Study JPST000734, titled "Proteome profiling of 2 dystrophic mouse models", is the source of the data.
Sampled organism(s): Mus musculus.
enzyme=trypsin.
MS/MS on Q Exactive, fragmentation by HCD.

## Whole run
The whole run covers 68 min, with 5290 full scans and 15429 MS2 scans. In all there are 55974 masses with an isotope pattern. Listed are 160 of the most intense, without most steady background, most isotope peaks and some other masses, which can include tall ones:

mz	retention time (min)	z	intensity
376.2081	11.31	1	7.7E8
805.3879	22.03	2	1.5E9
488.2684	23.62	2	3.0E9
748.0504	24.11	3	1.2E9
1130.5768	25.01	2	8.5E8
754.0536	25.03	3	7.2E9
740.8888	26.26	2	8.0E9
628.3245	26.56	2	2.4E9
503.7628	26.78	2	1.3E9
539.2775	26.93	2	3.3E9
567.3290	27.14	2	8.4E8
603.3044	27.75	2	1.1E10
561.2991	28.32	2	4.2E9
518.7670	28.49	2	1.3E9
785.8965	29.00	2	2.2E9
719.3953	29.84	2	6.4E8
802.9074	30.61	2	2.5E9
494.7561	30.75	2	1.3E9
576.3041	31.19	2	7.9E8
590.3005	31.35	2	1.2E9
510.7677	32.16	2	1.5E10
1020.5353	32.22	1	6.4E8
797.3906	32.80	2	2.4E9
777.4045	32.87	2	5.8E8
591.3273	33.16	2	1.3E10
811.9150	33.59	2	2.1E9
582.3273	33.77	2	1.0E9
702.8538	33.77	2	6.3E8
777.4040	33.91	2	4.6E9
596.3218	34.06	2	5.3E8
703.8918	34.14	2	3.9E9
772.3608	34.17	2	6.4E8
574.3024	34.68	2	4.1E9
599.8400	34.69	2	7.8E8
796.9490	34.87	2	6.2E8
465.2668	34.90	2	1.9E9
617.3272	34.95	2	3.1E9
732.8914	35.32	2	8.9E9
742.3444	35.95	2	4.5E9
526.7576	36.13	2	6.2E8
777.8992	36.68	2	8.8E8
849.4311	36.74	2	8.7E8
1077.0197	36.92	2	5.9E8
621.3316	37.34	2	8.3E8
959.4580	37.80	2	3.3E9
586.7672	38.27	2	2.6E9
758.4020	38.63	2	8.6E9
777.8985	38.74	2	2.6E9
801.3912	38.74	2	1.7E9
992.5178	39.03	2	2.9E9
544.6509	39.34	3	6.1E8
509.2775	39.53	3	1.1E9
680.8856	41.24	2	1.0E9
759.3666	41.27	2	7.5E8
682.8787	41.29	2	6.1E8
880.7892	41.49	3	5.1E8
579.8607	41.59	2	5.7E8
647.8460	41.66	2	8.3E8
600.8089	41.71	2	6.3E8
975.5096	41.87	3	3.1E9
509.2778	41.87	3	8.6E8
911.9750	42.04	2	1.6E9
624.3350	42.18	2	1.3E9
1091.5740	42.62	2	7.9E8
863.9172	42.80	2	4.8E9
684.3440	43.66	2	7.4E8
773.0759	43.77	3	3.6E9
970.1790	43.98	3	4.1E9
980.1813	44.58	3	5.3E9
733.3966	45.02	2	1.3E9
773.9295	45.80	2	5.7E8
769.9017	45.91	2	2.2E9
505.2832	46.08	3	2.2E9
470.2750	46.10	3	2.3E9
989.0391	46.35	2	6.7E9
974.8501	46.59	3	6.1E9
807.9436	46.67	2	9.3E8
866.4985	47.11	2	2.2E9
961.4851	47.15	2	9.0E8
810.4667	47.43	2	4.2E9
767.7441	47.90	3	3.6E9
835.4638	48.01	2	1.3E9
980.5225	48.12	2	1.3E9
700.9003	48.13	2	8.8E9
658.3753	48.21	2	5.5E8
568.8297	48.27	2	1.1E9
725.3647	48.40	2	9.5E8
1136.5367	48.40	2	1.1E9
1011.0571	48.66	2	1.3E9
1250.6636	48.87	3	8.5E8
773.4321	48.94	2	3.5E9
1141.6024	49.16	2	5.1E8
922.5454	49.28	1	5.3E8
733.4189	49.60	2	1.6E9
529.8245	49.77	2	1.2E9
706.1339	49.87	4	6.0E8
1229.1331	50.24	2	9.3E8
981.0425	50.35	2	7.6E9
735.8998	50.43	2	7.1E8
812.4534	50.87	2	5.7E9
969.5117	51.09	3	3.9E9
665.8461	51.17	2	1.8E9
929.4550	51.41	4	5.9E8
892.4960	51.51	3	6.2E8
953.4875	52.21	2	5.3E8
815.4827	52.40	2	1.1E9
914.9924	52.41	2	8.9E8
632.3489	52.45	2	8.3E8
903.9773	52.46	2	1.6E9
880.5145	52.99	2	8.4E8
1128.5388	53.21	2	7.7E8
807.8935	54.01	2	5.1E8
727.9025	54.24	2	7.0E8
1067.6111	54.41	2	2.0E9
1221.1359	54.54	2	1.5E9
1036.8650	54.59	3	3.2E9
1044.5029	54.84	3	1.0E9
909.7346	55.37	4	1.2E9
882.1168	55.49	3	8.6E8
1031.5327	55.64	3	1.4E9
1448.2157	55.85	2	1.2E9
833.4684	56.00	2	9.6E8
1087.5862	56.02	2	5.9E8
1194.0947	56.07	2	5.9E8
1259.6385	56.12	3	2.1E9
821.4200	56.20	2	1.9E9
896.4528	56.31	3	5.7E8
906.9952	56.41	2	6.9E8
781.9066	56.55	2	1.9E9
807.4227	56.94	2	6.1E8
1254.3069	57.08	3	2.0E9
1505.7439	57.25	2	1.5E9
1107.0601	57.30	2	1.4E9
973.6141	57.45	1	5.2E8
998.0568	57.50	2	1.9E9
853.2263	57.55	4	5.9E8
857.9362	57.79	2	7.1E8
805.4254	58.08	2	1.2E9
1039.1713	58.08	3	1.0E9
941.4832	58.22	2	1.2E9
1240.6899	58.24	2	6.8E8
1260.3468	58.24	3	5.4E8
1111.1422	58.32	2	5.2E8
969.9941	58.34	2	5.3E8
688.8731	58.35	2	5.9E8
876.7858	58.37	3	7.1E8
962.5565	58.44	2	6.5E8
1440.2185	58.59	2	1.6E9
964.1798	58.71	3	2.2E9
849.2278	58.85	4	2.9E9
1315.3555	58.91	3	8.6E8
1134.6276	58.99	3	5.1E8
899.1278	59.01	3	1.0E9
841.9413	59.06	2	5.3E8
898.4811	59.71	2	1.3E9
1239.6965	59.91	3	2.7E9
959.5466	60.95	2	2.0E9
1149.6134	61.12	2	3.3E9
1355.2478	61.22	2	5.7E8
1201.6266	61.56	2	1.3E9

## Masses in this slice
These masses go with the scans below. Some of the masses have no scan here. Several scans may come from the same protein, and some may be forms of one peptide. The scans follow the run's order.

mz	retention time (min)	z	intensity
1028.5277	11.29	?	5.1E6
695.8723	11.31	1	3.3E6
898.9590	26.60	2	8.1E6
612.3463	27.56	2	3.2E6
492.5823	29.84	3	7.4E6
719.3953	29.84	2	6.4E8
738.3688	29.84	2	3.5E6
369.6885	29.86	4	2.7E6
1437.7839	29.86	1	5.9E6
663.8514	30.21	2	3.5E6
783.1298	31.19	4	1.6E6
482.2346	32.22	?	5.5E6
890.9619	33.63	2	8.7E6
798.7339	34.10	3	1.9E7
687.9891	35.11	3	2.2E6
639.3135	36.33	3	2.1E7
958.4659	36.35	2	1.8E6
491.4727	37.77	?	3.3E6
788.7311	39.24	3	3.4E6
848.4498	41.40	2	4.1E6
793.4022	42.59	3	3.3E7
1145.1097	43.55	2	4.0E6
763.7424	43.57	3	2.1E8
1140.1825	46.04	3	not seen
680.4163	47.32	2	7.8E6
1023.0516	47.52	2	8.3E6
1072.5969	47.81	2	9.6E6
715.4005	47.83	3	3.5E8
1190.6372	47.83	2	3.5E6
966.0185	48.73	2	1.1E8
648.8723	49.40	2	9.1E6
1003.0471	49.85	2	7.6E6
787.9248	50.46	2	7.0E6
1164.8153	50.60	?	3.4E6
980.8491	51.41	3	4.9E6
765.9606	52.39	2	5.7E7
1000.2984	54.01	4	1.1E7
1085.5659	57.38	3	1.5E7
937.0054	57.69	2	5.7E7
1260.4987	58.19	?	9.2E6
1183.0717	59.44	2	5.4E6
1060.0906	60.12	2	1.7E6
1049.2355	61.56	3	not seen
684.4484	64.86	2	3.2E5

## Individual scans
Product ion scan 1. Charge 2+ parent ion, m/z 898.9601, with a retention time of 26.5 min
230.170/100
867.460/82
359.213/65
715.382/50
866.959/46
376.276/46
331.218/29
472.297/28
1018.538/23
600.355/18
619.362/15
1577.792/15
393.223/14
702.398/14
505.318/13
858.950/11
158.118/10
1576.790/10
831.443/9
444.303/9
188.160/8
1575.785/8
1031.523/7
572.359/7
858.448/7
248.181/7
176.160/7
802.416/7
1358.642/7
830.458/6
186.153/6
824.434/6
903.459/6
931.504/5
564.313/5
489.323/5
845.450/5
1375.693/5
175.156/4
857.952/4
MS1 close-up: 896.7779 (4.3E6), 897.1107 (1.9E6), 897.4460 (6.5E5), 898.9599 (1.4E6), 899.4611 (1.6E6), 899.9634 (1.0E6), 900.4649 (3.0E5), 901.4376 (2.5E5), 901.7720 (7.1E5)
Likeliest peptide: (tmt)-ELQDSTQM(ox)NEK(tmt)
Confidence in the match: 99%
Competing matches: none close
From: Cullin-2 (Cul2, Q9D4H8)
Fragment annotation: 230.170: cleaved tag, 331.218: a1+, 359.213: b1+, 376.276: y1+, 444.303: a2+, 472.297: b2+, 505.318: y2+, 572.359: a3+, 600.355: b3+, 619.362: y3+, 702.398: y4-CH4SO+, 715.382: b4+, 802.416: b5+, 830.458: y5-CH4SO+, 866.959: p-CH4SO++, 867.460: p-CH4SO++ isotope, 903.459: b6+, 931.504: y6-CH4SO+, 1018.538: y7-CH4SO+, 1031.523: b7+

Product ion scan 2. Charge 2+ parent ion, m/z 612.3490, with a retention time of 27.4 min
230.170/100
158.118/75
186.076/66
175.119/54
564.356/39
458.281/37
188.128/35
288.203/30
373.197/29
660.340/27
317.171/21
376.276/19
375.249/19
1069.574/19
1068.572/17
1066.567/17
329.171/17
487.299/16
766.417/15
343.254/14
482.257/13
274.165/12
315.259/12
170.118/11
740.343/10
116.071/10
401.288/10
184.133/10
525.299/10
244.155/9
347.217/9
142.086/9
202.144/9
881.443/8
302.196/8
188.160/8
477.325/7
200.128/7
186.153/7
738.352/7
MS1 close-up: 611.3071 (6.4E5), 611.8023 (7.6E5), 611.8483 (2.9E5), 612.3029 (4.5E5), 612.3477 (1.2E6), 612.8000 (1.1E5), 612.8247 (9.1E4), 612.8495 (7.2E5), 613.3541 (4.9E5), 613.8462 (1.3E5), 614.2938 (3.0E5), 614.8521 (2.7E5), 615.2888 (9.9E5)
Likeliest peptide: (tmt)-LDSN(deam)STK(tmt)
Confidence in the match: 99%
Competing matches: none close
From: Cardiomyopathy-associated protein 5 (Cmya5, E9QLJ0)
Fragment annotation: 230.170: cleaved tag, 315.259: a1+, 343.254: b1+, 376.276: y1+, 458.281: b2+, 477.325: y2+, 564.356: y3+, 660.340: b4+, 766.417: y5+, 881.443: y6+

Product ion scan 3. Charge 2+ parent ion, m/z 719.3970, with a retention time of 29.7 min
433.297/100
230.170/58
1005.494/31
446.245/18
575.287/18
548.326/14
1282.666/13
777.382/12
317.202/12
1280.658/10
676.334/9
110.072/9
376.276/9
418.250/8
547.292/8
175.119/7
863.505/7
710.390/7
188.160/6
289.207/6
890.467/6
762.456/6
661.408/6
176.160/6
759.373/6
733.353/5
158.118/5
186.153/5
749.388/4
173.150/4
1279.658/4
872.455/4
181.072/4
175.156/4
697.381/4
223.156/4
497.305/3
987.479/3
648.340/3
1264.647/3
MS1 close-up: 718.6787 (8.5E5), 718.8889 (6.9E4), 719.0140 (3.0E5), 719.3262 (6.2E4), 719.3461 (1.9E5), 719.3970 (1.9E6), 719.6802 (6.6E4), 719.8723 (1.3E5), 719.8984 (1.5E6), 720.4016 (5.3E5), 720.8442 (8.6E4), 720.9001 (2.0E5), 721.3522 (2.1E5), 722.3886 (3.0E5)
Likeliest peptide: (tmt)-SEETTIDGK(tmt)
Confidence in the match: 99%
Competing matches: none close
From: Triadin (Trdn, E9Q9K5)
Fragment annotation: 230.170: cleaved tag, 289.207: a1+, 317.202: b1+, 376.276: y1+, 418.250: a2+, 433.297: y2+, 446.245: b2+, 547.292: a3+, 548.326: y3+, 575.287: b3+, 648.340: a4+, 661.408: y4+, 676.334: b4+, 710.390: p-H2O++, 749.388: a5+, 759.373: b5-H2O+, 762.456: y5+, 777.382: b5+, 863.505: y6+, 872.455: b6-H2O+, 890.467: b6+, 987.479: b7-H2O+, 1005.494: b7+

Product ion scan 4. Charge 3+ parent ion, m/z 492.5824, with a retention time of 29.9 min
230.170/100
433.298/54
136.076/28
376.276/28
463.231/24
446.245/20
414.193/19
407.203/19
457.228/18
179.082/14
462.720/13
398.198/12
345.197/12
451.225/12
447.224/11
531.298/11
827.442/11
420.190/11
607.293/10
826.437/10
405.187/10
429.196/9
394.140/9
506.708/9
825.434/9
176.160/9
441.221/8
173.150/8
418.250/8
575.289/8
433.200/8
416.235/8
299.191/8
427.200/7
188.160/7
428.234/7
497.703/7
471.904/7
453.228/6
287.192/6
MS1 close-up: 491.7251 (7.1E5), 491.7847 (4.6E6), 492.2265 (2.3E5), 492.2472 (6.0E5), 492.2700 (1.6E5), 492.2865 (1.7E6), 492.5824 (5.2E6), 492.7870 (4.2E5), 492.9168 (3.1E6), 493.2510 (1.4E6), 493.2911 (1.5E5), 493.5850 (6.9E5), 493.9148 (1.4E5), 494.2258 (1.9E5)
Compared with scan 3, this peptide measures about 37.95 Da heavier. Recurring here: scan 3's b2+, b3+, y1+ and y2+.
Likeliest peptide: (tmt)-SEETTIDGK(tmt) and a calcium ion in place of two protons (+37.947 Da), position not fixed by the fragments
Confidence in the match: 90%
Competing matches: none close
From: Triadin (Trdn, E9Q9K5)
Fragment annotation: 230.170: cleaved tag, 376.276: y1+, 418.250: a2+, 428.234: b2-H2O+, 433.298: y2+, 446.245: b2+, 451.225: y6++, 575.289: b3+

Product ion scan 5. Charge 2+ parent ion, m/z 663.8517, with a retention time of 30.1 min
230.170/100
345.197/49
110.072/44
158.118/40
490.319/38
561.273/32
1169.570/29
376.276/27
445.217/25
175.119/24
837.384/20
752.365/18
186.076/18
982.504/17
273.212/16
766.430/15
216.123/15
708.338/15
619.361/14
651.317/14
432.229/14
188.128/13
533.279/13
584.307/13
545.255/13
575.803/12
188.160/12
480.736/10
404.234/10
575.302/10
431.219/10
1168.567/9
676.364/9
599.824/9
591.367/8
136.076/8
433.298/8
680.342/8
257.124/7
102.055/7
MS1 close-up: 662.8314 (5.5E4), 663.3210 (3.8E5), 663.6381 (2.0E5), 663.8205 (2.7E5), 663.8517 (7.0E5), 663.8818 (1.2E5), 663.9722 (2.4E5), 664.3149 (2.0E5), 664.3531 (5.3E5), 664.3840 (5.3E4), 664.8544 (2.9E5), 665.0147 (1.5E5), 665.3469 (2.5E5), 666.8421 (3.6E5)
Likeliest peptide: (tmt)-DSEFEGGK(tmt)
Confidence in the match: 99%
Competing matches: none close
From: Nuclear pore complex protein Nup88 (Nup88, Q8CEC0)
Fragment annotation: 102.055: E immonium, 230.170: cleaved tag, 345.197: b1+, 376.276: y1+, 404.234: a2+, 432.229: b2+, 433.298: y2+, 490.319: y3+, 533.279: a3+, 561.273: b3+, 619.361: y4+, 680.342: a4+, 708.338: b4+, 766.430: y5+, 837.384: b5+, 982.504: y7+

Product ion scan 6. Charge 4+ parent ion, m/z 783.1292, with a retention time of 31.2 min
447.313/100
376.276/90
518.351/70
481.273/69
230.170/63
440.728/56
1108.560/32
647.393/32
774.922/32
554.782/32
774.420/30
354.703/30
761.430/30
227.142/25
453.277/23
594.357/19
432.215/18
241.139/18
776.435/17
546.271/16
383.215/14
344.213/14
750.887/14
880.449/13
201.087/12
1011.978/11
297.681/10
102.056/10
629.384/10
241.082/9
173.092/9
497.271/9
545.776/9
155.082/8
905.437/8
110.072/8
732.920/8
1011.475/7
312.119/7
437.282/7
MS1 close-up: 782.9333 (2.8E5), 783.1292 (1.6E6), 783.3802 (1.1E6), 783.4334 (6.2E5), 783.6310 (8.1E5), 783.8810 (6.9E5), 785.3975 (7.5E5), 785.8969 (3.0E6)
Likeliest peptide: (tmt)-GGHLNGDLDPDDREEGTSSTAEEAAK(tmt)
Confidence in the match: 99%
Competing matches: none close
From: Methionine aminopeptidase 2 (Metap2, O08663)
Fragment annotation: 102.056: E immonium, 110.072: H immonium, 155.082: int TA-H2O, 173.092: int TA, 201.087: int AE, 230.170: cleaved tag, 241.139: b3++, 297.681: b4++, 344.213: b2+, 354.703: b5++, 376.276: y1+, 383.215: b6++, 432.215: b7-NH3++, 440.728: b7++, 447.313: y2+, 453.277: a3+, 481.273: b3+, 497.271: b8++, 518.351: y3+, 545.776: b9-H2O++, 546.271: b9-NH3++, 554.782: b9++, 594.357: b4+, 629.384: y4-H2O+, 647.393: y4+, 776.435: y5+, 880.449: b7+, 905.437: y15++, 1011.475: y17++, 1011.978: y17++ isotope, 1108.560: b9+

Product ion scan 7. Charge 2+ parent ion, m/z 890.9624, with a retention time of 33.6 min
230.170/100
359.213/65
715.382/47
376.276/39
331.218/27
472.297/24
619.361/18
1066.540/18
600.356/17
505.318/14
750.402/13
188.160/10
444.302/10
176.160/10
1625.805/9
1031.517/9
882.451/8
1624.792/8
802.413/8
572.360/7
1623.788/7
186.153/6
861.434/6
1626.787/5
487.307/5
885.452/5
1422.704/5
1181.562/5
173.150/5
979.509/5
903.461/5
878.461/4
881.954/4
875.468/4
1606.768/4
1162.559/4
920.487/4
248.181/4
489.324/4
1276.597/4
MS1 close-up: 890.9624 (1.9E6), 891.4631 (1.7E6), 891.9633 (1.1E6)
Against scan 1, this peptide measures about 16.00 Da lighter. Recurring here: scan 1's b3+, b4+, b5+, b6+, b7+, y1+, y2+ and y3+.
Likeliest peptide: (tmt)-ELQDSTQMNEK(tmt)
Confidence in the match: 99%
Competing matches: none close
From: Cullin-2 (Cul2, Q9D4H8)
Fragment annotation: 230.170: cleaved tag, 331.218: a1+, 359.213: b1+, 376.276: y1+, 444.302: a2+, 472.297: b2+, 487.307: y2-H2O+, 505.318: y2+, 572.360: a3+, 600.356: b3+, 619.361: y3+, 715.382: b4+, 750.402: y4+, 802.413: b5+, 861.434: y5-NH3+, 875.468: a6+, 878.461: y5+, 881.954: p-H2O++, 882.451: p-NH3++, 885.452: b6-H2O+, 903.461: b6+, 979.509: y6+, 1031.517: b7+, 1066.540: y7+, 1162.559: b8+, 1181.562: y8+, 1276.597: b9+, 1422.704: y10+

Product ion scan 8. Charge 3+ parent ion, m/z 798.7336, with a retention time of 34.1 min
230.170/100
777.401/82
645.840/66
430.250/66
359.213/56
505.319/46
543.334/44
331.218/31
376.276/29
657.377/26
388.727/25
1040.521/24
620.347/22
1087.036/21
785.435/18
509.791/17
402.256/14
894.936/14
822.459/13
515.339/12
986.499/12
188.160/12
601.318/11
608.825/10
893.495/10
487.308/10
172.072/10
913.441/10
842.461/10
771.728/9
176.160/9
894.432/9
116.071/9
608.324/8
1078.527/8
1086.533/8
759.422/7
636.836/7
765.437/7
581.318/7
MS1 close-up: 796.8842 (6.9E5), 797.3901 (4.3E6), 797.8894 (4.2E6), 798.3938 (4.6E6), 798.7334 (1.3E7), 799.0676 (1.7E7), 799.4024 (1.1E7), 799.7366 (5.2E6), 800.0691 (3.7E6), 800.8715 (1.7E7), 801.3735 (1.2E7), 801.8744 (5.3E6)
Likeliest peptide: (tmt)-EAINQGM(ox)DEE(me)LERDEK(tmt)
Confidence in the match: 65%
Competing matches: (tmt)-EAINQGM(ox)DE(me)ELERDEK(tmt), probability 15%; (tmt)-EAINQGM(ox)DEELE(me)RDEK(tmt), probability 5%
The fragments leave the site open.
From: Pyruvate dehydrogenase E1 component subunit beta, mitochondrial (Pdhb, Q9D051)
Fragment annotation, taking the likeliest candidate: 230.170: cleaved tag, 331.218: a1+, 359.213: b1+, 376.276: y1+, 388.727: y4++, 402.256: a2+, 430.250: b2+, 487.308: y2-H2O+, 505.319: y2+, 509.791: y6++, 515.339: a3+, 543.334: b3+, 581.318: y7++, 620.347: y3+, 636.836: y8-H2O++, 645.840: y8++, 657.377: b4+, 759.422: y4-NH3+, 777.401: p-CH4SO+++, 785.435: b5+, 842.461: b6+, 1040.521: b8-CH4SO+

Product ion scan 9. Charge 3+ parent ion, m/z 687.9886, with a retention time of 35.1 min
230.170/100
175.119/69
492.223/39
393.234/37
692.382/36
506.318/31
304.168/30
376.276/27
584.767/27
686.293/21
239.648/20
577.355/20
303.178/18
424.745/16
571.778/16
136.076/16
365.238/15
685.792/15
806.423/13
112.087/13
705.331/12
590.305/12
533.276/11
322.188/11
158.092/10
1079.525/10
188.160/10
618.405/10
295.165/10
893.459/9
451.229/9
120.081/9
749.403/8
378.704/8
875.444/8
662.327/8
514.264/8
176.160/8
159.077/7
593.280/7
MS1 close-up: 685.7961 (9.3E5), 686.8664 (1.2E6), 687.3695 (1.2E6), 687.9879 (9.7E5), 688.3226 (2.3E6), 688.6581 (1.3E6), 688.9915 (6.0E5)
Likeliest peptide: (tmt)-YLADGGSADTC(cam)DEFRR
Confidence in the match: 99%
Competing matches: none close
From: Ankyrin repeat domain-containing protein 2 (Ankrd2, Q9WV06)
Fragment annotation: 112.087: R-NH3 immonium, 120.081: F immonium, 136.076: Y immonium, 158.092: y1-NH3+, 159.077: int SA, 175.119: y1+, 230.170: cleaved tag, 239.648: y3++, 295.165: y4-H2O++, 304.168: y4++, 365.238: a1+, 393.234: b1+, 492.223: y7++, 506.318: b2+, 577.355: b3+, 590.305: y4-NH3+, 685.792: y12++, 686.293: y12++ isotope, 692.382: b4+, 705.331: y5-NH3+, 749.403: b5+, 806.423: b6+, 875.444: b7-H2O+, 893.459: b7+, 1079.525: b9+

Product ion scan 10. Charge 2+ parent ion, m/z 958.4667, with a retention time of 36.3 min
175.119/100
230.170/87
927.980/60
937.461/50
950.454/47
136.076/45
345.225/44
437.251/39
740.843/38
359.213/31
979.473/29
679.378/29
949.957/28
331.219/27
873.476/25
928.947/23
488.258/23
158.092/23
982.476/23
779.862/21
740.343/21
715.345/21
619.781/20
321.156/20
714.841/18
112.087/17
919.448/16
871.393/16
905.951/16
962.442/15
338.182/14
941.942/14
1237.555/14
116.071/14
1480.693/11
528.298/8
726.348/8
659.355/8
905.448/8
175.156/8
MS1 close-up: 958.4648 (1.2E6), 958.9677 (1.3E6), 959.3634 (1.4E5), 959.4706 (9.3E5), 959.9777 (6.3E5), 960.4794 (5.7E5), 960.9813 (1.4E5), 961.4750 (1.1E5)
Likeliest peptide: (tmt)-EEGRYDEEIEVYR
Confidence in the match: 99%
Competing matches: none close
From: Transmembrane protein 201 (Tmem201, A2A8U2)
Fragment annotation: 112.087: R-NH3 immonium, 136.076: Y immonium, 158.092: y1-NH3+, 175.119: y1+, 230.170: cleaved tag, 321.156: y2-NH3+, 331.219: a1+, 338.182: y2+, 359.213: b1+, 437.251: y3+, 488.258: b2+, 679.378: y5+, 714.841: y11++, 715.345: y11++ isotope, 740.343: b10++, 740.843: b10++ isotope, 919.448: y7-H2O+, 937.461: y7+, 949.957: p-NH3++, 950.454: p-NH3++ isotope, 962.442: b6-NH3+, 979.473: b6+, 1237.555: b8+

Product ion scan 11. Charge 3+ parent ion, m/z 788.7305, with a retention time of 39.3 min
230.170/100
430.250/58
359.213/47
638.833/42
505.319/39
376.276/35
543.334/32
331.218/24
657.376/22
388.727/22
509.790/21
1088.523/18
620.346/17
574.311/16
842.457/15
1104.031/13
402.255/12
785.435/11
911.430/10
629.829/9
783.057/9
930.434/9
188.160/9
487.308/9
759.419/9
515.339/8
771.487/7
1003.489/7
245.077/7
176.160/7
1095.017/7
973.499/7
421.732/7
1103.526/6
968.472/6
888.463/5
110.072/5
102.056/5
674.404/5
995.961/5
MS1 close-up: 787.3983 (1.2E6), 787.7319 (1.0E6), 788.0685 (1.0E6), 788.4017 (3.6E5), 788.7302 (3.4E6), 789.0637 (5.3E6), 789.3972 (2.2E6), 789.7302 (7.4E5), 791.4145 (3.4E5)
Likeliest peptide: (tmt)-EAINQGMDEELERDEK(tmt)
Confidence in the match: 99%
Competing matches: none close
From: Pyruvate dehydrogenase E1 component subunit beta, mitochondrial (Pdhb, Q9D051)
Fragment annotation: 102.056: E immonium, 230.170: cleaved tag, 245.077: int DE, 331.218: a1+, 359.213: b1+, 376.276: y1+, 388.727: y4++, 402.255: a2+, 430.250: b2+, 487.308: y2-H2O+, 505.319: y2+, 509.790: y6++, 515.339: a3+, 543.334: b3+, 574.311: y7++, 620.346: y3+, 629.829: y8-H2O++, 638.833: y8++, 657.376: b4+, 759.419: y4-NH3+, 783.057: p-NH3+++, 785.435: b5+, 842.457: b6+, 888.463: y5-NH3+, 911.430: y13++, 930.434: b14++, 973.499: b7+, 1003.489: y15++, 1088.523: b8+

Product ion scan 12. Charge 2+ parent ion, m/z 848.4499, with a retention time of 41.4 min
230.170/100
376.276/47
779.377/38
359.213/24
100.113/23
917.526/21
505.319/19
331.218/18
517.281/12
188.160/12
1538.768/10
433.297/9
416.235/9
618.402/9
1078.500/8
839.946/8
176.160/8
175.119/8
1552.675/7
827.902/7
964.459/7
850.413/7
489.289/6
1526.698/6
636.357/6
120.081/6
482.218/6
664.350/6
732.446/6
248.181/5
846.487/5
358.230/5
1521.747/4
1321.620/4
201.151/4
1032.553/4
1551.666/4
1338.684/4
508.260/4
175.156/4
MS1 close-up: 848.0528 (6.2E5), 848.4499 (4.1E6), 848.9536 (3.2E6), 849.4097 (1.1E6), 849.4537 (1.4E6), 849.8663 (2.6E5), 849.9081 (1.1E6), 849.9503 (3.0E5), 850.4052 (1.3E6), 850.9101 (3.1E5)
Likeliest peptide: (tmt)-EGTFDANNLEK(tmt)
Confidence in the match: 99%
Competing matches: none close
From: Large ribosomal subunit protein mL41 (Mrpl41, Q9CQN7)
Fragment annotation: 120.081: F immonium, 230.170: cleaved tag, 331.218: a1+, 359.213: b1+, 376.276: y1+, 416.235: b2+, 489.289: a3+, 505.319: y2+, 517.281: b3+, 618.402: y3+, 636.357: a4+, 664.350: b4+, 732.446: y4+, 779.377: b5+, 839.946: p-NH3++, 846.487: y5+, 850.413: b6+, 917.526: y6+, 964.459: b7+, 1032.553: y7+, 1078.500: b8+

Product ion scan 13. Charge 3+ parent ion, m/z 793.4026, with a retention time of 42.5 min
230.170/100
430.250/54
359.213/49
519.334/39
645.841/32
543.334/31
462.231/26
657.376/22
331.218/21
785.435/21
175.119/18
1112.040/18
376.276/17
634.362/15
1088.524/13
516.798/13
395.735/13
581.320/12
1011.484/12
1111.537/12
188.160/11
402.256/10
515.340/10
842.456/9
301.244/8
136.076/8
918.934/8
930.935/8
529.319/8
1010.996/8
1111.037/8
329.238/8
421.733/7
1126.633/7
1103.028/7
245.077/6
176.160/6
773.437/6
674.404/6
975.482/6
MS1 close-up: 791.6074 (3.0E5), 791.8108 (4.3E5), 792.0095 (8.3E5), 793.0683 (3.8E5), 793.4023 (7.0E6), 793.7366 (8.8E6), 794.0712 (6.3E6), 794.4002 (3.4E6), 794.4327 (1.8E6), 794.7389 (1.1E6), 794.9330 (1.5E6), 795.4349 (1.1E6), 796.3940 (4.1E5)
Compared with scan 11, this peptide measures about 14.02 Da heavier. Shared peaks include scan 11's b1+, b2+, b3+, b4+, b5+, b6+, b8+ and y1+. Shifted by that mass, divided by the ion's charge: scan 11's y2+ to 519.334, y3+ to 634.362, y4++ to 395.735, y6++ to 516.798, y7++ to 581.320.
Likeliest peptide: (tmt)-EAINQGMDEELERDE(me)K(tmt)
Confidence in the match: 90%
Competing matches: none close
From: Pyruvate dehydrogenase E1 component subunit beta, mitochondrial (Pdhb, Q9D051)
Fragment annotation: 230.170: cleaved tag, 245.077: int DE, 331.218: a1+, 359.213: b1+, 376.276: y1+, 395.735: y4++, 402.256: a2+, 430.250: b2+, 515.340: a3+, 516.798: y6++, 519.334: y2+, 543.334: b3+, 581.320: y7++, 634.362: y3+, 645.841: y8++, 657.376: b4+, 773.437: y4-NH3+, 785.435: b5+, 842.456: b6+, 1088.524: b8+

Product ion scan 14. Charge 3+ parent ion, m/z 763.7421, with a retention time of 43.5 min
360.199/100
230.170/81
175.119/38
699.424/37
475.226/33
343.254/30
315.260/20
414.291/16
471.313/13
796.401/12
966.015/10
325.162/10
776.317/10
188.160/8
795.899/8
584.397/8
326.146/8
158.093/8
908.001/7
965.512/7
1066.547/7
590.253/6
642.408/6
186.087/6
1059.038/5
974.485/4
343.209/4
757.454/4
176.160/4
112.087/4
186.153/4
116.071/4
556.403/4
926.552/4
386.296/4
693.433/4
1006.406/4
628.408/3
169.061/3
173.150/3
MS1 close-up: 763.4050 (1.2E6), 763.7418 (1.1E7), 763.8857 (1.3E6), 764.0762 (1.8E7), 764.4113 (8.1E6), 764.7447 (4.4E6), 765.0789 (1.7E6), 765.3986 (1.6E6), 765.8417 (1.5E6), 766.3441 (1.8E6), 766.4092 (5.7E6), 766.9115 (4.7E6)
Likeliest peptide: (tmt)-LAGLDINK(tmt)TEGEDDGQR
Confidence in the match: 99%
Competing matches: none close
From: cAMP-dependent protein kinase inhibitor alpha (Pkia, P63248)
Fragment annotation: 112.087: R-NH3 immonium, 158.093: y1-NH3+, 175.119: y1+, 186.087: int GQ, 230.170: cleaved tag, 315.260: a1+, 343.254: b1+, 360.199: y3+, 386.296: a2+, 414.291: b2+, 471.313: b3+, 475.226: y4+, 556.403: a4+, 584.397: b4+, 590.253: y5+, 642.408: b8++, 699.424: b5+, 757.454: b10++, 776.317: y7+, 795.899: y12++, 796.401: y12++ isotope, 908.001: b13++, 926.552: b7+, 965.512: b14++, 966.015: b14++ isotope, 1006.406: y9+

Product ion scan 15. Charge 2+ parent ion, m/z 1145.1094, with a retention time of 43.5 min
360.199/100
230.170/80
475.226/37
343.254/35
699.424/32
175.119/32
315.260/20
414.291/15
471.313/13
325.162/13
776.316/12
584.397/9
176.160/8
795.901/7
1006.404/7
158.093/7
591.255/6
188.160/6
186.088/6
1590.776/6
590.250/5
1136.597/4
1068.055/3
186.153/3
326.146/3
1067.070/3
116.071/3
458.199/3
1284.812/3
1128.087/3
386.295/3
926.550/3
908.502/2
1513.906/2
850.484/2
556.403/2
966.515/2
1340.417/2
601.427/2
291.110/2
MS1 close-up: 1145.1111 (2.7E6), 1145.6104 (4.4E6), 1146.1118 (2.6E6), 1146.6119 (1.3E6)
Same neutral mass as scan 14, in a different charge state and at about the same time. The peaks in common include that scan's b7+, y1+, y3+, y4+, y5+, y7+, y9+ and y12++.
Likeliest peptide: (tmt)-LAGLDINK(tmt)TEGEDDGQR
Confidence in the match: 99%
Competing matches: none close
From: cAMP-dependent protein kinase inhibitor alpha (Pkia, P63248)
Fragment annotation: 158.093: y1-NH3+, 175.119: y1+, 186.088: int GQ, 230.170: cleaved tag, 315.260: a1+, 343.254: b1+, 360.199: y3+, 386.295: a2+, 414.291: b2+, 458.199: y4-NH3+, 471.313: b3+, 475.226: y4+, 556.403: a4+, 584.397: b4+, 590.250: y5+, 699.424: b5+, 776.316: y7+, 795.901: y12++, 850.484: b12++, 926.550: b7+, 1006.404: y9+, 1136.597: p-NH3++, 1513.906: b10+

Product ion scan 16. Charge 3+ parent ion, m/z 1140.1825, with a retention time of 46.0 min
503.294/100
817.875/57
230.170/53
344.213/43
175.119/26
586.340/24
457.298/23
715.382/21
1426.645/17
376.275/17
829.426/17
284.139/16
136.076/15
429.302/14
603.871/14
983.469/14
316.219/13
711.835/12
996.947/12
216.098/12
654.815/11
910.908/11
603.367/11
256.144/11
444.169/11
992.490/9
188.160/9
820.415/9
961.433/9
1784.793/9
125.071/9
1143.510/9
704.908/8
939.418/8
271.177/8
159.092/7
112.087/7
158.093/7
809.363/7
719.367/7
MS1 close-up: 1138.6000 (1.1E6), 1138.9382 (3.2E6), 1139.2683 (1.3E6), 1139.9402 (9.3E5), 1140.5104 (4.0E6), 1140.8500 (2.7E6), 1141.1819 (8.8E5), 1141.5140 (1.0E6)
Likeliest peptide: (tmt)-NLEENYC(cam)RNPDGETAPWC(cam)YTTDSQLR
Confidence in the match: 99%
Competing matches: none close
From: Plasminogen (Plg, P20918)
Fragment annotation: 112.087: R-NH3 immonium, 136.076: Y immonium, 158.093: y1-NH3+, 159.092: W immonium, 175.119: y1+, 216.098: int SQ, 230.170: cleaved tag, 256.144: int PW-CO, 271.177: y2-NH3+, 284.139: int PW, 316.219: a1+, 344.213: b1+, 429.302: a2+, 444.169: int PWC(cam), 457.298: b2+, 503.294: y4+, 586.340: b3+, 654.815: b8++, 711.835: b9++, 715.382: b4+, 719.367: y6+, 809.363: b11-NH3++, 817.875: b11++, 820.415: y7+, 829.426: b5+, 910.908: b13++, 961.433: b14++, 992.490: b6+, 996.947: b15++, 1143.510: y9+, 1426.645: y11+, 1784.793: y15+

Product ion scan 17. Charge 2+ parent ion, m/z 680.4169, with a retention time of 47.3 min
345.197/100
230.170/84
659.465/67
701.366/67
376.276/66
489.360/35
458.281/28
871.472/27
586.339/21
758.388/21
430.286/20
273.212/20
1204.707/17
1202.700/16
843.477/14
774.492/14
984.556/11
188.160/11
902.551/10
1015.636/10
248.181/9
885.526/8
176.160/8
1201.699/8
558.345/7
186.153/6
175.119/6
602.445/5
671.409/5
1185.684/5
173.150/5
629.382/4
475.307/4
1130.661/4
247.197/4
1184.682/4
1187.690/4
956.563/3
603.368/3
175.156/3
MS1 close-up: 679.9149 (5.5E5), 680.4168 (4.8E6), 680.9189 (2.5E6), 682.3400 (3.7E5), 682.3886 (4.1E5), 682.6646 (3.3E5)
Likeliest peptide: (tmt)-DIQDGLLK(tmt)
Confidence in the match: 99%
Competing matches: none close
From: Serine/threonine-protein kinase mTOR (Mtor, Q9JLN9)
Fragment annotation: 230.170: cleaved tag, 345.197: b1+, 376.276: y1+, 430.286: a2+, 458.281: b2+, 489.360: y2+, 558.345: a3+, 586.339: b3+, 602.445: y3+, 659.465: y4+, 671.409: p-H2O++, 701.366: b4+, 758.388: b5+, 774.492: y5+, 843.477: a6+, 871.472: b6+, 885.526: y6-NH3+, 902.551: y6+, 956.563: a7+, 984.556: b7+, 1015.636: y7+

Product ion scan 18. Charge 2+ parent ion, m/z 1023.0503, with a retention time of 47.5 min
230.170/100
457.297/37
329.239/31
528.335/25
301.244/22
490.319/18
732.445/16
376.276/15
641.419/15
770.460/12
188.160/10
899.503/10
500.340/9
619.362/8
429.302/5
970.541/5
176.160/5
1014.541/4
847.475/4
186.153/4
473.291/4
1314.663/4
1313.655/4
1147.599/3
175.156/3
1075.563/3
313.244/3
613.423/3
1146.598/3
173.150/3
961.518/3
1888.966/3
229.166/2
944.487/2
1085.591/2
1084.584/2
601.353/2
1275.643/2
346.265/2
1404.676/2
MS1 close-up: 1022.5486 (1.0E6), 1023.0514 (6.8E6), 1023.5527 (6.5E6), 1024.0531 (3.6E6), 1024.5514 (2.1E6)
Likeliest peptide: (tmt)-VQALEEANNDLENK(tmt)
Confidence in the match: 99%
Competing matches: none close
From: Keratin, type I cytoskeletal 9 (KRT9, P35527, Homo sapiens) (or a close relative), a common contaminant
Fragment annotation: 230.170: cleaved tag, 301.244: a1+, 329.239: b1+, 376.276: y1+, 429.302: a2+, 457.297: b2+, 473.291: y2-NH3+, 490.319: y2+, 500.340: a3+, 528.335: b3+, 601.353: y3-H2O+, 613.423: a4+, 619.362: y3+, 641.419: b4+, 732.445: y4+, 770.460: b5+, 847.475: y5+, 899.503: b6+, 944.487: y6-NH3+, 961.518: y6+, 970.541: b7+, 1014.541: p-NH3++, 1075.563: y7+, 1084.584: b8+, 1085.591: b8+ isotope, 1146.598: y8+, 1147.599: y8+ isotope, 1275.643: y9+, 1313.655: b10+, 1314.663: b10+ isotope, 1404.676: y10+

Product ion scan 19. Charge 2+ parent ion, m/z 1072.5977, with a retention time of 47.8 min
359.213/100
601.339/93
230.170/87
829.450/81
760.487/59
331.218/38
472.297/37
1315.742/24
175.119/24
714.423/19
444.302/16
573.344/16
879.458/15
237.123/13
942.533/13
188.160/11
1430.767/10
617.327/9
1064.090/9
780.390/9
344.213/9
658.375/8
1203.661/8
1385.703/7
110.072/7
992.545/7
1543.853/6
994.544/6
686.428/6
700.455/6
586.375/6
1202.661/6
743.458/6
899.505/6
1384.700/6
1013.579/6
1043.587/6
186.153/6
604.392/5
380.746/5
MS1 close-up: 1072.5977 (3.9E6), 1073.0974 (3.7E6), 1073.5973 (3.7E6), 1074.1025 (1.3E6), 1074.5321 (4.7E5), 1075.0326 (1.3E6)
Likeliest peptide: (tmt)-EIEIDIEPTDK(tmt)VER
Confidence in the match: 98%
Competing matches: none close
From: Ubiquitin-like protein NEDD8 (Nedd8, P29595)
Fragment annotation: 175.119: y1+, 230.170: cleaved tag, 331.218: a1+, 359.213: b1+, 444.302: a2+, 472.297: b2+, 573.344: a3+, 586.375: int K(tmt)VE, 601.339: b3+, 658.375: y9++, 686.428: a4+, 714.423: b4+, 743.458: y4-NH3+, 760.487: y4+, 829.450: b5+, 899.505: int PTDK(tmt)VE, 942.533: b6+, 1064.090: p-NH3++, 1202.661: y8+, 1203.661: y8+ isotope, 1315.742: y9+, 1384.700: b10+, 1385.703: b10+ isotope, 1430.767: y10+, 1543.853: y11+

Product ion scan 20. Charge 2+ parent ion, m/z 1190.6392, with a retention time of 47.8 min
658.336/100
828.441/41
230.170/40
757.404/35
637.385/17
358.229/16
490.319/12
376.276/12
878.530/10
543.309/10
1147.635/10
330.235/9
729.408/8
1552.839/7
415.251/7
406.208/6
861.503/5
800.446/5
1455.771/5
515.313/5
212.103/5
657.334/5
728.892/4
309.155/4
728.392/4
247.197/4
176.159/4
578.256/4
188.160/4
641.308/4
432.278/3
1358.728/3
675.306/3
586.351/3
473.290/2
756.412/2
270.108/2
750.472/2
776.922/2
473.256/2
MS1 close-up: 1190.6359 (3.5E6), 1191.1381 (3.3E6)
Likeliest peptide: (tmt)-QGQDVAPPPNPGDQIFNK(tmt)
Confidence in the match: 99%
Competing matches: none close
From: Microtubule-associated protein RP/EB family member 3 (Mapre3, Q6PER3)
Fragment annotation: 212.103: int PN, 230.170: cleaved tag, 270.108: int PGD, 309.155: int PPN, 330.235: a1+, 358.229: b1+, 376.276: y1+, 406.208: int PPPN, 415.251: b2+, 473.290: y2-NH3+, 490.319: y2+, 515.313: a3+, 543.309: b3+, 578.256: int PPNPGD, 637.385: y3+, 641.308: b4-NH3+, 658.336: b4+, 728.392: y11++, 728.892: y11++ isotope, 729.408: a5+, 750.472: y4+, 757.404: b5+, 776.922: y12++, 800.446: a6+, 828.441: b6+, 861.503: y5-NH3+, 878.530: y5+, 1147.635: y8+, 1358.728: y10+, 1455.771: y11+, 1552.839: y12+

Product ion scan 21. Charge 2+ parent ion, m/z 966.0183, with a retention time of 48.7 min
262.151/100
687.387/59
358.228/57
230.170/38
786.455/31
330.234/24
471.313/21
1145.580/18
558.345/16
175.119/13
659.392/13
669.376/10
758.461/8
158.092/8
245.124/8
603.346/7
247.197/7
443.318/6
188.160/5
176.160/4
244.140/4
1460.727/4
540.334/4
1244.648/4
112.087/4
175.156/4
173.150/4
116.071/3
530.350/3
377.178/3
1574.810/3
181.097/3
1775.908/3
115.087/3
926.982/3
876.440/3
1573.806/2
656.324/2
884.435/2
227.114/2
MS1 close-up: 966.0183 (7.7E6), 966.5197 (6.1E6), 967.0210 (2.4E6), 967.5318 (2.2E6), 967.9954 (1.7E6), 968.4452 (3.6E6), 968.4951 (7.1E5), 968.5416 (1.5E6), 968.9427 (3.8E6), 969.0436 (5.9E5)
Likeliest peptide: (tmt)-QLSEVPTAGSELIDSR
Confidence in the match: 99%
Competing matches: none close
From: Cardiomyopathy-associated protein 5 (Cmya5, E9QLJ0)
Fragment annotation: 112.087: R-NH3 immonium, 158.092: y1-NH3+, 175.119: y1+, 230.170: cleaved tag, 244.140: y2-H2O+, 245.124: y2-NH3+, 262.151: y2+, 330.234: a1+, 358.228: b1+, 377.178: y3+, 443.318: a2+, 471.313: b2+, 530.350: a3+, 540.334: b3-H2O+, 558.345: b3+, 603.346: y5+, 659.392: a4+, 669.376: b4-H2O+, 687.387: b4+, 758.461: a5+, 786.455: b5+, 876.440: y8+, 1145.580: y11+, 1244.648: y12+, 1460.727: y14+, 1573.806: y15+, 1574.810: y15+ isotope

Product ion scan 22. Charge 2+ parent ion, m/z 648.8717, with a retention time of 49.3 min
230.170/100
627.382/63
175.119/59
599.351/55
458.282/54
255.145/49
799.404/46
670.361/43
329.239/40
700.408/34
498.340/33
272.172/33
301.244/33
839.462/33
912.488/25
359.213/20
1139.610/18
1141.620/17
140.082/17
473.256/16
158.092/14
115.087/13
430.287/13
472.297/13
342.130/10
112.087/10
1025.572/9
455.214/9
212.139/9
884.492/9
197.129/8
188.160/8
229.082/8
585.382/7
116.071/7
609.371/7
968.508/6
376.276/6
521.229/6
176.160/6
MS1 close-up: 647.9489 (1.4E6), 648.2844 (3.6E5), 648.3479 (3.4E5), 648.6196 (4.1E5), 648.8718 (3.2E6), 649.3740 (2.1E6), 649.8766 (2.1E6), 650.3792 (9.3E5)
Likeliest peptide: (tmt)-VEPDELLPR
Confidence in the match: 99%
Competing matches: none close
From: Cardiomyopathy-associated protein 5 (Cmya5, E9QLJ0)
Fragment annotation: 112.087: R-NH3 immonium, 158.092: y1-NH3+, 175.119: y1+, 230.170: cleaved tag, 255.145: y2-NH3+, 272.172: y2+, 301.244: a1+, 329.239: b1+, 342.130: int EPD, 430.287: a2+, 455.214: int PDEL, 458.282: b2+, 498.340: y4+, 609.371: y5-H2O+, 627.382: y5+, 670.361: b4+, 799.404: b5+, 839.462: y7+, 884.492: a6+, 912.488: b6+, 968.508: y8+, 1025.572: b7+

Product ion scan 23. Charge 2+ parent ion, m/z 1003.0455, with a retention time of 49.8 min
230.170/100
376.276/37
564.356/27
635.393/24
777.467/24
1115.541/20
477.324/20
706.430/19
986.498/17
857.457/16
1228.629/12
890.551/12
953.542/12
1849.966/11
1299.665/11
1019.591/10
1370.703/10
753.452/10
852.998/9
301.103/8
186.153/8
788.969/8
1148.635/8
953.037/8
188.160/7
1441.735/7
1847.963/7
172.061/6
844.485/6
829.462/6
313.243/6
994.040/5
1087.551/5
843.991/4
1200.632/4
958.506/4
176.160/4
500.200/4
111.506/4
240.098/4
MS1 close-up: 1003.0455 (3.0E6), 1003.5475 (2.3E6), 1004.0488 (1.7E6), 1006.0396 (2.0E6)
Likeliest peptide: (tmt)-AEQAK(succ)EEIAAASTK(tmt)
Confidence in the match: 90%
Competing matches: none close
From: Triadin (Trdn, E9Q9K5)
Fragment annotation: 230.170: cleaved tag, 376.276: y1+, 477.324: y2+, 564.356: y3+, 635.393: y4+, 706.430: y5+, 777.467: y6+, 829.462: a5+, 857.457: b5+, 890.551: y7+, 958.506: a6+, 986.498: b6+, 994.040: p-H2O++, 1019.591: y8+, 1087.551: a7+, 1115.541: b7+, 1148.635: y9+, 1200.632: a8+, 1228.629: b8+, 1299.665: b9+, 1370.703: b10+, 1441.735: b11+

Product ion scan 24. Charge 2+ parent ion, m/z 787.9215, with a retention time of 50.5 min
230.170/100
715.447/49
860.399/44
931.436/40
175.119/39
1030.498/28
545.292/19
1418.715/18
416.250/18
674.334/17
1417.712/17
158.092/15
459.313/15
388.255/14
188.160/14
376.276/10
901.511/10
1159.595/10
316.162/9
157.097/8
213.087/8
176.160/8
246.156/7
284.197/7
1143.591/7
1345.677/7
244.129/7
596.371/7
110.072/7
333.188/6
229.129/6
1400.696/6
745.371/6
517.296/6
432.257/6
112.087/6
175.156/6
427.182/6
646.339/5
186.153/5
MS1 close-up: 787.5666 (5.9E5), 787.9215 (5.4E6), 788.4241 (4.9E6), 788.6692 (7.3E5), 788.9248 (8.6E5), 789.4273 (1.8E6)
Likeliest peptide: (tmt)-WEEADAVIVSAR
Confidence in the match: 99%
Competing matches: none close
From: Ceramide synthase (Tlcd3b, Q7TNV1)
Fragment annotation: 112.087: R-NH3 immonium, 158.092: y1-NH3+, 175.119: y1+, 229.129: y2-NH3+, 230.170: cleaved tag, 246.156: y2+, 284.197: int AVI, 316.162: y3-NH3+, 333.188: y3+, 388.255: a1+, 416.250: b1+, 432.257: y4+, 517.296: a2+, 545.292: b2+, 646.339: a3+, 674.334: b3+, 715.447: y7+, 745.371: b4+, 860.399: b5+, 901.511: y9+, 931.436: b6+, 1030.498: b7+, 1143.591: b8+, 1159.595: y11+

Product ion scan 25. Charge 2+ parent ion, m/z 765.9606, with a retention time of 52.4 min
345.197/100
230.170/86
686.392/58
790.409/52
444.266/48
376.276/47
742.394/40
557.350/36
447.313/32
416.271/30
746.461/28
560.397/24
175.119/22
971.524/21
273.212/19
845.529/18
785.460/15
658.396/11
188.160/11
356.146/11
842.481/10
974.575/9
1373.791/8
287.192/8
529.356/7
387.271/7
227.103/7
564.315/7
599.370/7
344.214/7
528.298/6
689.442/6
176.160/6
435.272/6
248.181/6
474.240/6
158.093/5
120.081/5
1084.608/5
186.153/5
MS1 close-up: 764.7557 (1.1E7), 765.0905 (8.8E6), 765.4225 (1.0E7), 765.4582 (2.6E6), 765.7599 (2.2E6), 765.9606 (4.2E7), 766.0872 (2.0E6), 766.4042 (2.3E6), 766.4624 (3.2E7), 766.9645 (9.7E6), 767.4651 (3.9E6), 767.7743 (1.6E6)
Likeliest peptide: (tmt)-DVLEVGELAK(tmt)
Confidence in the match: 99%
Competing matches: none close
From: N-alpha-acetyltransferase 50 (Naa50, Q6PGB6)
Fragment annotation: 230.170: cleaved tag, 345.197: b1+, 376.276: y1+, 416.271: a2+, 444.266: b2+, 447.313: y2+, 529.356: a3+, 557.350: b3+, 560.397: y3+, 658.396: a4+, 686.392: b4+, 689.442: y4+, 746.461: y5+, 785.460: b5+, 842.481: b6+, 845.529: y6+, 971.524: b7+, 974.575: y7+, 1084.608: b8+

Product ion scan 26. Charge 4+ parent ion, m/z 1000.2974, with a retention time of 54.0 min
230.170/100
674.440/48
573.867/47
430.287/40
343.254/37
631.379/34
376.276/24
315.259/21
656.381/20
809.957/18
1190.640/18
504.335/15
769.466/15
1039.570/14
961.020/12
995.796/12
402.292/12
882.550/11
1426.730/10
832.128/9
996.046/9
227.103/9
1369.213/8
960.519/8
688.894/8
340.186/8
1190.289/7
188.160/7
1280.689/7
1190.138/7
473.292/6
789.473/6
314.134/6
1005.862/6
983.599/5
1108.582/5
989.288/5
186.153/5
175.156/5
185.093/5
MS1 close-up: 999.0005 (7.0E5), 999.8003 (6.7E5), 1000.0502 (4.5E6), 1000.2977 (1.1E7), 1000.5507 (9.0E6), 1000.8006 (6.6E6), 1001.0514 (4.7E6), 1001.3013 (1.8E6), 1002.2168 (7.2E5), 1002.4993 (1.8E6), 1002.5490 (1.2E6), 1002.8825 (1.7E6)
Likeliest peptide: (tmt)-LSPELLTTGSFETK(tmt)DVSDIEDDK(tmt)DGIQK(tmt) with an M+1 precursor
Confidence in the match: 99%
Competing matches: none close
From: Hexokinase-2 (Hk2, O08528)
Fragment annotation: 185.093: int SP, 227.103: int PE, 230.170: cleaved tag, 314.134: int SPE, 315.259: a1+, 340.186: int PEL, 343.254: b1+, 376.276: y1+, 402.292: a2+, 430.287: b2+, 473.292: int K(tmt)D, 504.335: y2+, 573.867: y6++, 631.379: y7++, 656.381: b4+, 674.440: y4+, 688.894: y8++, 769.466: b5+, 789.473: y5+, 809.957: y10++, 882.550: b6+, 960.519: y13++, 961.020: y13++ isotope, 983.599: b7+, 995.796: p-NH3++++, 996.046: p-NH3++++ isotope, 1039.570: b15++, 1108.582: b24+++, 1190.138: b18++, 1190.640: b18++ isotope

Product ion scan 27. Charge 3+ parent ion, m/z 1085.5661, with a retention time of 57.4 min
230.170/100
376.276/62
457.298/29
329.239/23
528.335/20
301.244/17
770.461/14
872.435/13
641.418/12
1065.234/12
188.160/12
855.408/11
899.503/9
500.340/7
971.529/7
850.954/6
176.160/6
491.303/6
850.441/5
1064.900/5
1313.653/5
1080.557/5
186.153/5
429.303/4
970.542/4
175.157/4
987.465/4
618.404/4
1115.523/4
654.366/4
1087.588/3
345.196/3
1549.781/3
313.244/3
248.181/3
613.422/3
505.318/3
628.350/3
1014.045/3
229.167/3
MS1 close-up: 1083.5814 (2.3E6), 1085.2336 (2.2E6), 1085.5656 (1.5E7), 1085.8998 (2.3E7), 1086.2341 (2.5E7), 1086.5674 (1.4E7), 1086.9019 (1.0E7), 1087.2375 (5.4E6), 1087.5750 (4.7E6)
Compared with scan 18, this peptide measures about 1209.59 Da heavier. The peaks in common include scan 18's b2+, b3+, b4+, b5+, b6+, b7+, b10+ and y1+.
Likeliest peptide: (tmt)-VQALEEANNDLENK(tmt)IQDW(diox)YDK(tmt)
Confidence in the match: 90%
Competing matches: none close
From: Keratin, type I cytoskeletal 9 (KRT9, P35527, Homo sapiens) (or a close relative), a common contaminant
Fragment annotation: 230.170: cleaved tag, 301.244: a1+, 329.239: b1+, 376.276: y1+, 429.303: a2+, 457.298: b2+, 491.303: y2+, 500.340: a3+, 528.335: b3+, 613.422: a4+, 641.418: b4+, 654.366: y3+, 770.461: b5+, 855.408: y4-NH3+, 872.435: y4+, 899.503: b6+, 970.542: b7+, 971.529: y11++, 987.465: y5+, 1014.045: b14++, 1115.523: y6+, 1313.653: b10+

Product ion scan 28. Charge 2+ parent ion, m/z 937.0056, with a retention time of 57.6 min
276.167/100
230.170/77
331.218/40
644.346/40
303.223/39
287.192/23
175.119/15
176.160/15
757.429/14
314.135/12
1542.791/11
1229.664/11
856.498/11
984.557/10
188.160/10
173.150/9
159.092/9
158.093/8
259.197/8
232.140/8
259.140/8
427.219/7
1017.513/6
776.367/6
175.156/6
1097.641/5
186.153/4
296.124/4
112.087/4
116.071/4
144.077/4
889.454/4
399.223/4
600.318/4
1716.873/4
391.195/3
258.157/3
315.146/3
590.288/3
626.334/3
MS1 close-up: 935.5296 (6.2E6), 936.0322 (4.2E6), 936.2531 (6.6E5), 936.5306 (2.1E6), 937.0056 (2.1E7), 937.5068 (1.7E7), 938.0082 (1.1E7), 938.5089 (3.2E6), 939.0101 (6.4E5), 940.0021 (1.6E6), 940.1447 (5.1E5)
Likeliest peptide: (tmt)-TPTDLVQLWQADTR
Confidence in the match: 99%
Competing matches: none close
From: Ankyrin repeat domain-containing protein 2 (Ankrd2, Q9WV06)
Fragment annotation: 112.087: R-NH3 immonium, 158.093: y1-NH3+, 159.092: W immonium, 175.119: y1+, 230.170: cleaved tag, 258.157: y2-H2O+, 259.140: y2-NH3+, 276.167: y2+, 296.124: int PTD-H2O, 303.223: a1+, 314.135: int PTD, 315.146: int WQ, 331.218: b1+, 391.195: y3+, 427.219: int PTDL, 590.288: y5+, 626.334: b4-H2O+, 644.346: b4+, 757.429: b5+, 776.367: y6+, 856.498: b6+, 889.454: y7+, 984.557: b7+, 1017.513: y8+, 1097.641: b8+, 1229.664: y10+, 1542.791: y13+

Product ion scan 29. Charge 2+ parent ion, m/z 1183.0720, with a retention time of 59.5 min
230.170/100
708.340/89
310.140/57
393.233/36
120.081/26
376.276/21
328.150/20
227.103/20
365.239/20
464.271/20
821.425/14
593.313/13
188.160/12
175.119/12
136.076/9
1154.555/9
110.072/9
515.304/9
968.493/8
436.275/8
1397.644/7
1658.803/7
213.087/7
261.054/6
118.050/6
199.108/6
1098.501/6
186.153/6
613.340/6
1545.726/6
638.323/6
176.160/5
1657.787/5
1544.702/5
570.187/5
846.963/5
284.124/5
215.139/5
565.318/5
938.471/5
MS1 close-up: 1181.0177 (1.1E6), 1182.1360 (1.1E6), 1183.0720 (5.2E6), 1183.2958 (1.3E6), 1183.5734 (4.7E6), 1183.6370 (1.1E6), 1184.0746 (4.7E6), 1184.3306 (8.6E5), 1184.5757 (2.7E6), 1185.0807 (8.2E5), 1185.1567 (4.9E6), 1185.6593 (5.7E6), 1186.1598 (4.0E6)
Likeliest peptide: (tmt)-YAEDIFGEIC(cam)TQASAFASR
Confidence in the match: 99%
Competing matches: none close
From: Actin-binding protein WASF2 (Wasf2, Q8BH43)
Fragment annotation: 120.081: F immonium, 136.076: Y immonium, 175.119: y1+, 230.170: cleaved tag, 365.239: a1+, 393.233: b1+, 436.275: a2+, 464.271: b2+, 565.318: a3+, 593.313: b3+, 638.323: y6+, 708.340: b4+, 821.425: b5+, 938.471: y9+, 968.493: b6+, 1098.501: y10+, 1154.555: b8+, 1397.644: y13+, 1657.787: y15+, 1658.803: y15+ isotope

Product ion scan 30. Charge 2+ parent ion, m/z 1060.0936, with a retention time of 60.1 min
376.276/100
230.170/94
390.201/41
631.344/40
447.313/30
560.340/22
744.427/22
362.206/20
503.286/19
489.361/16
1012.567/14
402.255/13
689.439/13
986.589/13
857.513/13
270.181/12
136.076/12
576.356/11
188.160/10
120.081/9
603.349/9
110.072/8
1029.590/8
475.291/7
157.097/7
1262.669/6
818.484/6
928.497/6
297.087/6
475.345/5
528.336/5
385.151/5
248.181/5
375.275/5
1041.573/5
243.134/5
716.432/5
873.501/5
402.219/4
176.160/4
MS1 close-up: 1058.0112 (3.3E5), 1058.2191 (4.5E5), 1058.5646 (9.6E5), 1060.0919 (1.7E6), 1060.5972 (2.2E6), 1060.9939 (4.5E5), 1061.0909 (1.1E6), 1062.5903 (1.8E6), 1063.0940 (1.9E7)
Likeliest peptide: (tmt)-C(cam)LQLLSDLEELEAK(tmt)
Confidence in the match: 99%
Competing matches: none close
From: Vacuolar ATPase assembly protein VMA22 (Vma22, Q8VE99)
Fragment annotation: 230.170: cleaved tag, 243.134: int LE, 362.206: a1+, 376.276: y1+, 390.201: b1+, 447.313: y2+, 475.291: a2+, 503.286: b2+, 576.356: y3+, 603.349: a3+, 631.344: b3+, 689.439: y4+, 716.432: a4+, 744.427: b4+, 818.484: y5+, 857.513: b5+, 1262.669: y9+

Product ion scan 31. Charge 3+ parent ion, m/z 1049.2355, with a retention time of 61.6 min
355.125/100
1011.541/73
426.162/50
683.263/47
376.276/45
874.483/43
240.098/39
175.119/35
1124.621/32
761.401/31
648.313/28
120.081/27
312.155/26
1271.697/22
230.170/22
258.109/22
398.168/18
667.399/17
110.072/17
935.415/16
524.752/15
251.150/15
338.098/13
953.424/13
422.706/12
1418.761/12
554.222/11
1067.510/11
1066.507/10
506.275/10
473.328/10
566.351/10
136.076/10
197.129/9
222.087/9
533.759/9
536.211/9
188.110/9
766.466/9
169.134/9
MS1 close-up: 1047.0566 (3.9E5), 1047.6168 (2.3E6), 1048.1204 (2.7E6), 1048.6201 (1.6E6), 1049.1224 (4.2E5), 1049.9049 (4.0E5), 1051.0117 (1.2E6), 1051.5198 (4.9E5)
Likeliest peptide: (tmt)-YSPDC(cam)TIIVVSNPVDILTYVTW(kyn)K(tmt)
Confidence in the match: 40%
Competing matches: none close
From: L-lactate dehydrogenase B chain (Ldhb, P16125), if the peptide is right
Fragment annotation: 136.076: Y immonium, 230.170: cleaved tag, 376.276: y1+, 566.351: y2+, 667.399: y3+, 766.466: y4+, 935.415: b6-H2O+, 953.424: b6+, 1066.507: b7+, 1067.510: b7+ isotope

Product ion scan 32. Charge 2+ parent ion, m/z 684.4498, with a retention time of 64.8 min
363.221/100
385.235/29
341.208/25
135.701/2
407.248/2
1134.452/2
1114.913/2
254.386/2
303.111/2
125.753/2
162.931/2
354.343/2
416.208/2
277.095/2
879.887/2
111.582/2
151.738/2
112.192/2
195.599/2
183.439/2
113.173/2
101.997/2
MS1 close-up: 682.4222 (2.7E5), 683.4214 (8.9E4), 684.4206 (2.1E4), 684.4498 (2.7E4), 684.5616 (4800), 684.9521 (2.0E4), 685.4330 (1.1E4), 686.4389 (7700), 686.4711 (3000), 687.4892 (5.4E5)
Likeliest peptide: unknown

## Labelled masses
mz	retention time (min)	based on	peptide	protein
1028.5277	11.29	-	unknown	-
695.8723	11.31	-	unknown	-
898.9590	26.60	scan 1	(tmt)-ELQDSTQM(ox)NEK(tmt)	Cul2
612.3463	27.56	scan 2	(tmt)-LDSN(deam)STK(tmt)	Cmya5
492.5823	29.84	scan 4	(tmt)-SEETTIDGK(tmt) with a calcium ion in place of two protons (+37.947 Da); the site is not settled	Trdn
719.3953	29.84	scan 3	(tmt)-SEETTIDGK(tmt)	Trdn
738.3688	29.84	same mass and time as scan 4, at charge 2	(tmt)-SEETTIDGK(tmt) with a calcium ion in place of two protons (+37.947 Da); the site is not settled	Trdn
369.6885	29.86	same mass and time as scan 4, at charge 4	(tmt)-SEETTIDGK(tmt) + a calcium ion in place of two protons (+37.947 Da) (site open)	Trdn
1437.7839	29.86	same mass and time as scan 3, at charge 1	(tmt)-SEETTIDGK(tmt)	Trdn
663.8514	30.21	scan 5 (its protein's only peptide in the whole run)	(tmt)-DSEFEGGK(tmt)	Nup88 (rests on one peptide)
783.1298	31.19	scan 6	(tmt)-GGHLNGDLDPDDREEGTSSTAEEAAK(tmt)	Metap2
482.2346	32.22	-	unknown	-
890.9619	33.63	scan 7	(tmt)-ELQDSTQMNEK(tmt)	Cul2
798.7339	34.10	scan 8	(tmt)-EAINQGM(ox)DEE(me)LERDEK(tmt) (site uncertain)	Pdhb
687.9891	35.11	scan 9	(tmt)-YLADGGSADTC(cam)DEFRR	Ankrd2
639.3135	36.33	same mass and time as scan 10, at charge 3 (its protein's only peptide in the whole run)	(tmt)-EEGRYDEEIEVYR	Tmem201 (rests on one peptide)
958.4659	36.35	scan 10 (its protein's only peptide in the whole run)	(tmt)-EEGRYDEEIEVYR	Tmem201 (rests on one peptide)
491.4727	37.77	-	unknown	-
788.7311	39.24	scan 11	(tmt)-EAINQGMDEELERDEK(tmt)	Pdhb
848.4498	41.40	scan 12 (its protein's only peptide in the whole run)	(tmt)-EGTFDANNLEK(tmt)	Mrpl41 (rests on one peptide)
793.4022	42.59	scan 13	(tmt)-EAINQGMDEELERDE(me)K(tmt)	Pdhb
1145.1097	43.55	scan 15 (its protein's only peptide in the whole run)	(tmt)-LAGLDINK(tmt)TEGEDDGQR	Pkia (rests on one peptide)
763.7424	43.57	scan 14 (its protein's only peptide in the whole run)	(tmt)-LAGLDINK(tmt)TEGEDDGQR	Pkia (rests on one peptide)
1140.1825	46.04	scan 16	(tmt)-NLEENYC(cam)RNPDGETAPWC(cam)YTTDSQLR	Plg
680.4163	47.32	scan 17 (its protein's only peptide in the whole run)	(tmt)-DIQDGLLK(tmt)	Mtor (rests on one peptide)
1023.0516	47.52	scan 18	(tmt)-VQALEEANNDLENK(tmt)	KRT9 of Homo sapiens (or a close relative), a contaminant
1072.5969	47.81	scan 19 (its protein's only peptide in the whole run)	(tmt)-EIEIDIEPTDK(tmt)VER	Nedd8 (rests on one peptide)
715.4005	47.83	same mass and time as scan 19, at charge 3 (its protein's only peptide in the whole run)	(tmt)-EIEIDIEPTDK(tmt)VER	Nedd8 (rests on one peptide)
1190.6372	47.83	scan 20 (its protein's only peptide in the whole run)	(tmt)-QGQDVAPPPNPGDQIFNK(tmt)	Mapre3 (rests on one peptide)
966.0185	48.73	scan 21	(tmt)-QLSEVPTAGSELIDSR	Cmya5
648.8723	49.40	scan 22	(tmt)-VEPDELLPR	Cmya5
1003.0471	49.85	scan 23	(tmt)-AEQAK(succ)EEIAAASTK(tmt)	Trdn
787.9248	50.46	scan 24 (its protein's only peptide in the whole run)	(tmt)-WEEADAVIVSAR	Tlcd3b (rests on one peptide)
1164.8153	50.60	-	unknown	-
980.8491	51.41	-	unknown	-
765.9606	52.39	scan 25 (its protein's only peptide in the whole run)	(tmt)-DVLEVGELAK(tmt)	Naa50 (rests on one peptide)
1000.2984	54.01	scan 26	(tmt)-LSPELLTTGSFETK(tmt)DVSDIEDDK(tmt)DGIQK(tmt) with an M+1 precursor	Hk2
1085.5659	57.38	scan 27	(tmt)-VQALEEANNDLENK(tmt)IQDW(diox)YDK(tmt)	KRT9 of Homo sapiens (or a close relative), a contaminant
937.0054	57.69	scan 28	(tmt)-TPTDLVQLWQADTR	Ankrd2
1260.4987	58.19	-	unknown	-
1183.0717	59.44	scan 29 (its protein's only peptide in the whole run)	(tmt)-YAEDIFGEIC(cam)TQASAFASR	Wasf2 (rests on one peptide)
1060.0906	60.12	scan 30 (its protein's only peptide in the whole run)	(tmt)-C(cam)LQLLSDLEELEAK(tmt)	Vma22 (rests on one peptide)
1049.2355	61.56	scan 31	(tmt)-YSPDC(cam)TIIVVSNPVDILTYVTW(kyn)K(tmt) (only a guess)	Ldhb, if the peptide is right
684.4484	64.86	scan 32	unknown	-

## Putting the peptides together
- Scans 2, 21 and 22: 3 peptides of Cardiomyopathy-associated protein 5 (Cmya5, E9QLJ0). These scans cover residues 1132-1140, 1471-1477 and 1622-1637 of its 3676 residues.
- Scans 3, 4 and 23: 2 peptides of Triadin (Trdn, E9Q9K5). These scans cover residues 335-343 and 420-433 of its 693 residues.
- Scans 9 and 28: 2 peptides of Ankyrin repeat domain-containing protein 2 (Ankrd2, Q9WV06). These scans cover residues 136-151 and 284-297 of its 328 residues.
- Scans 18 and 27: 2 peptides of Keratin, type I cytoskeletal 9 (KRT9, P35527, Homo sapiens), a common contaminant. These scans cover residues 171-191 of its 623 residues.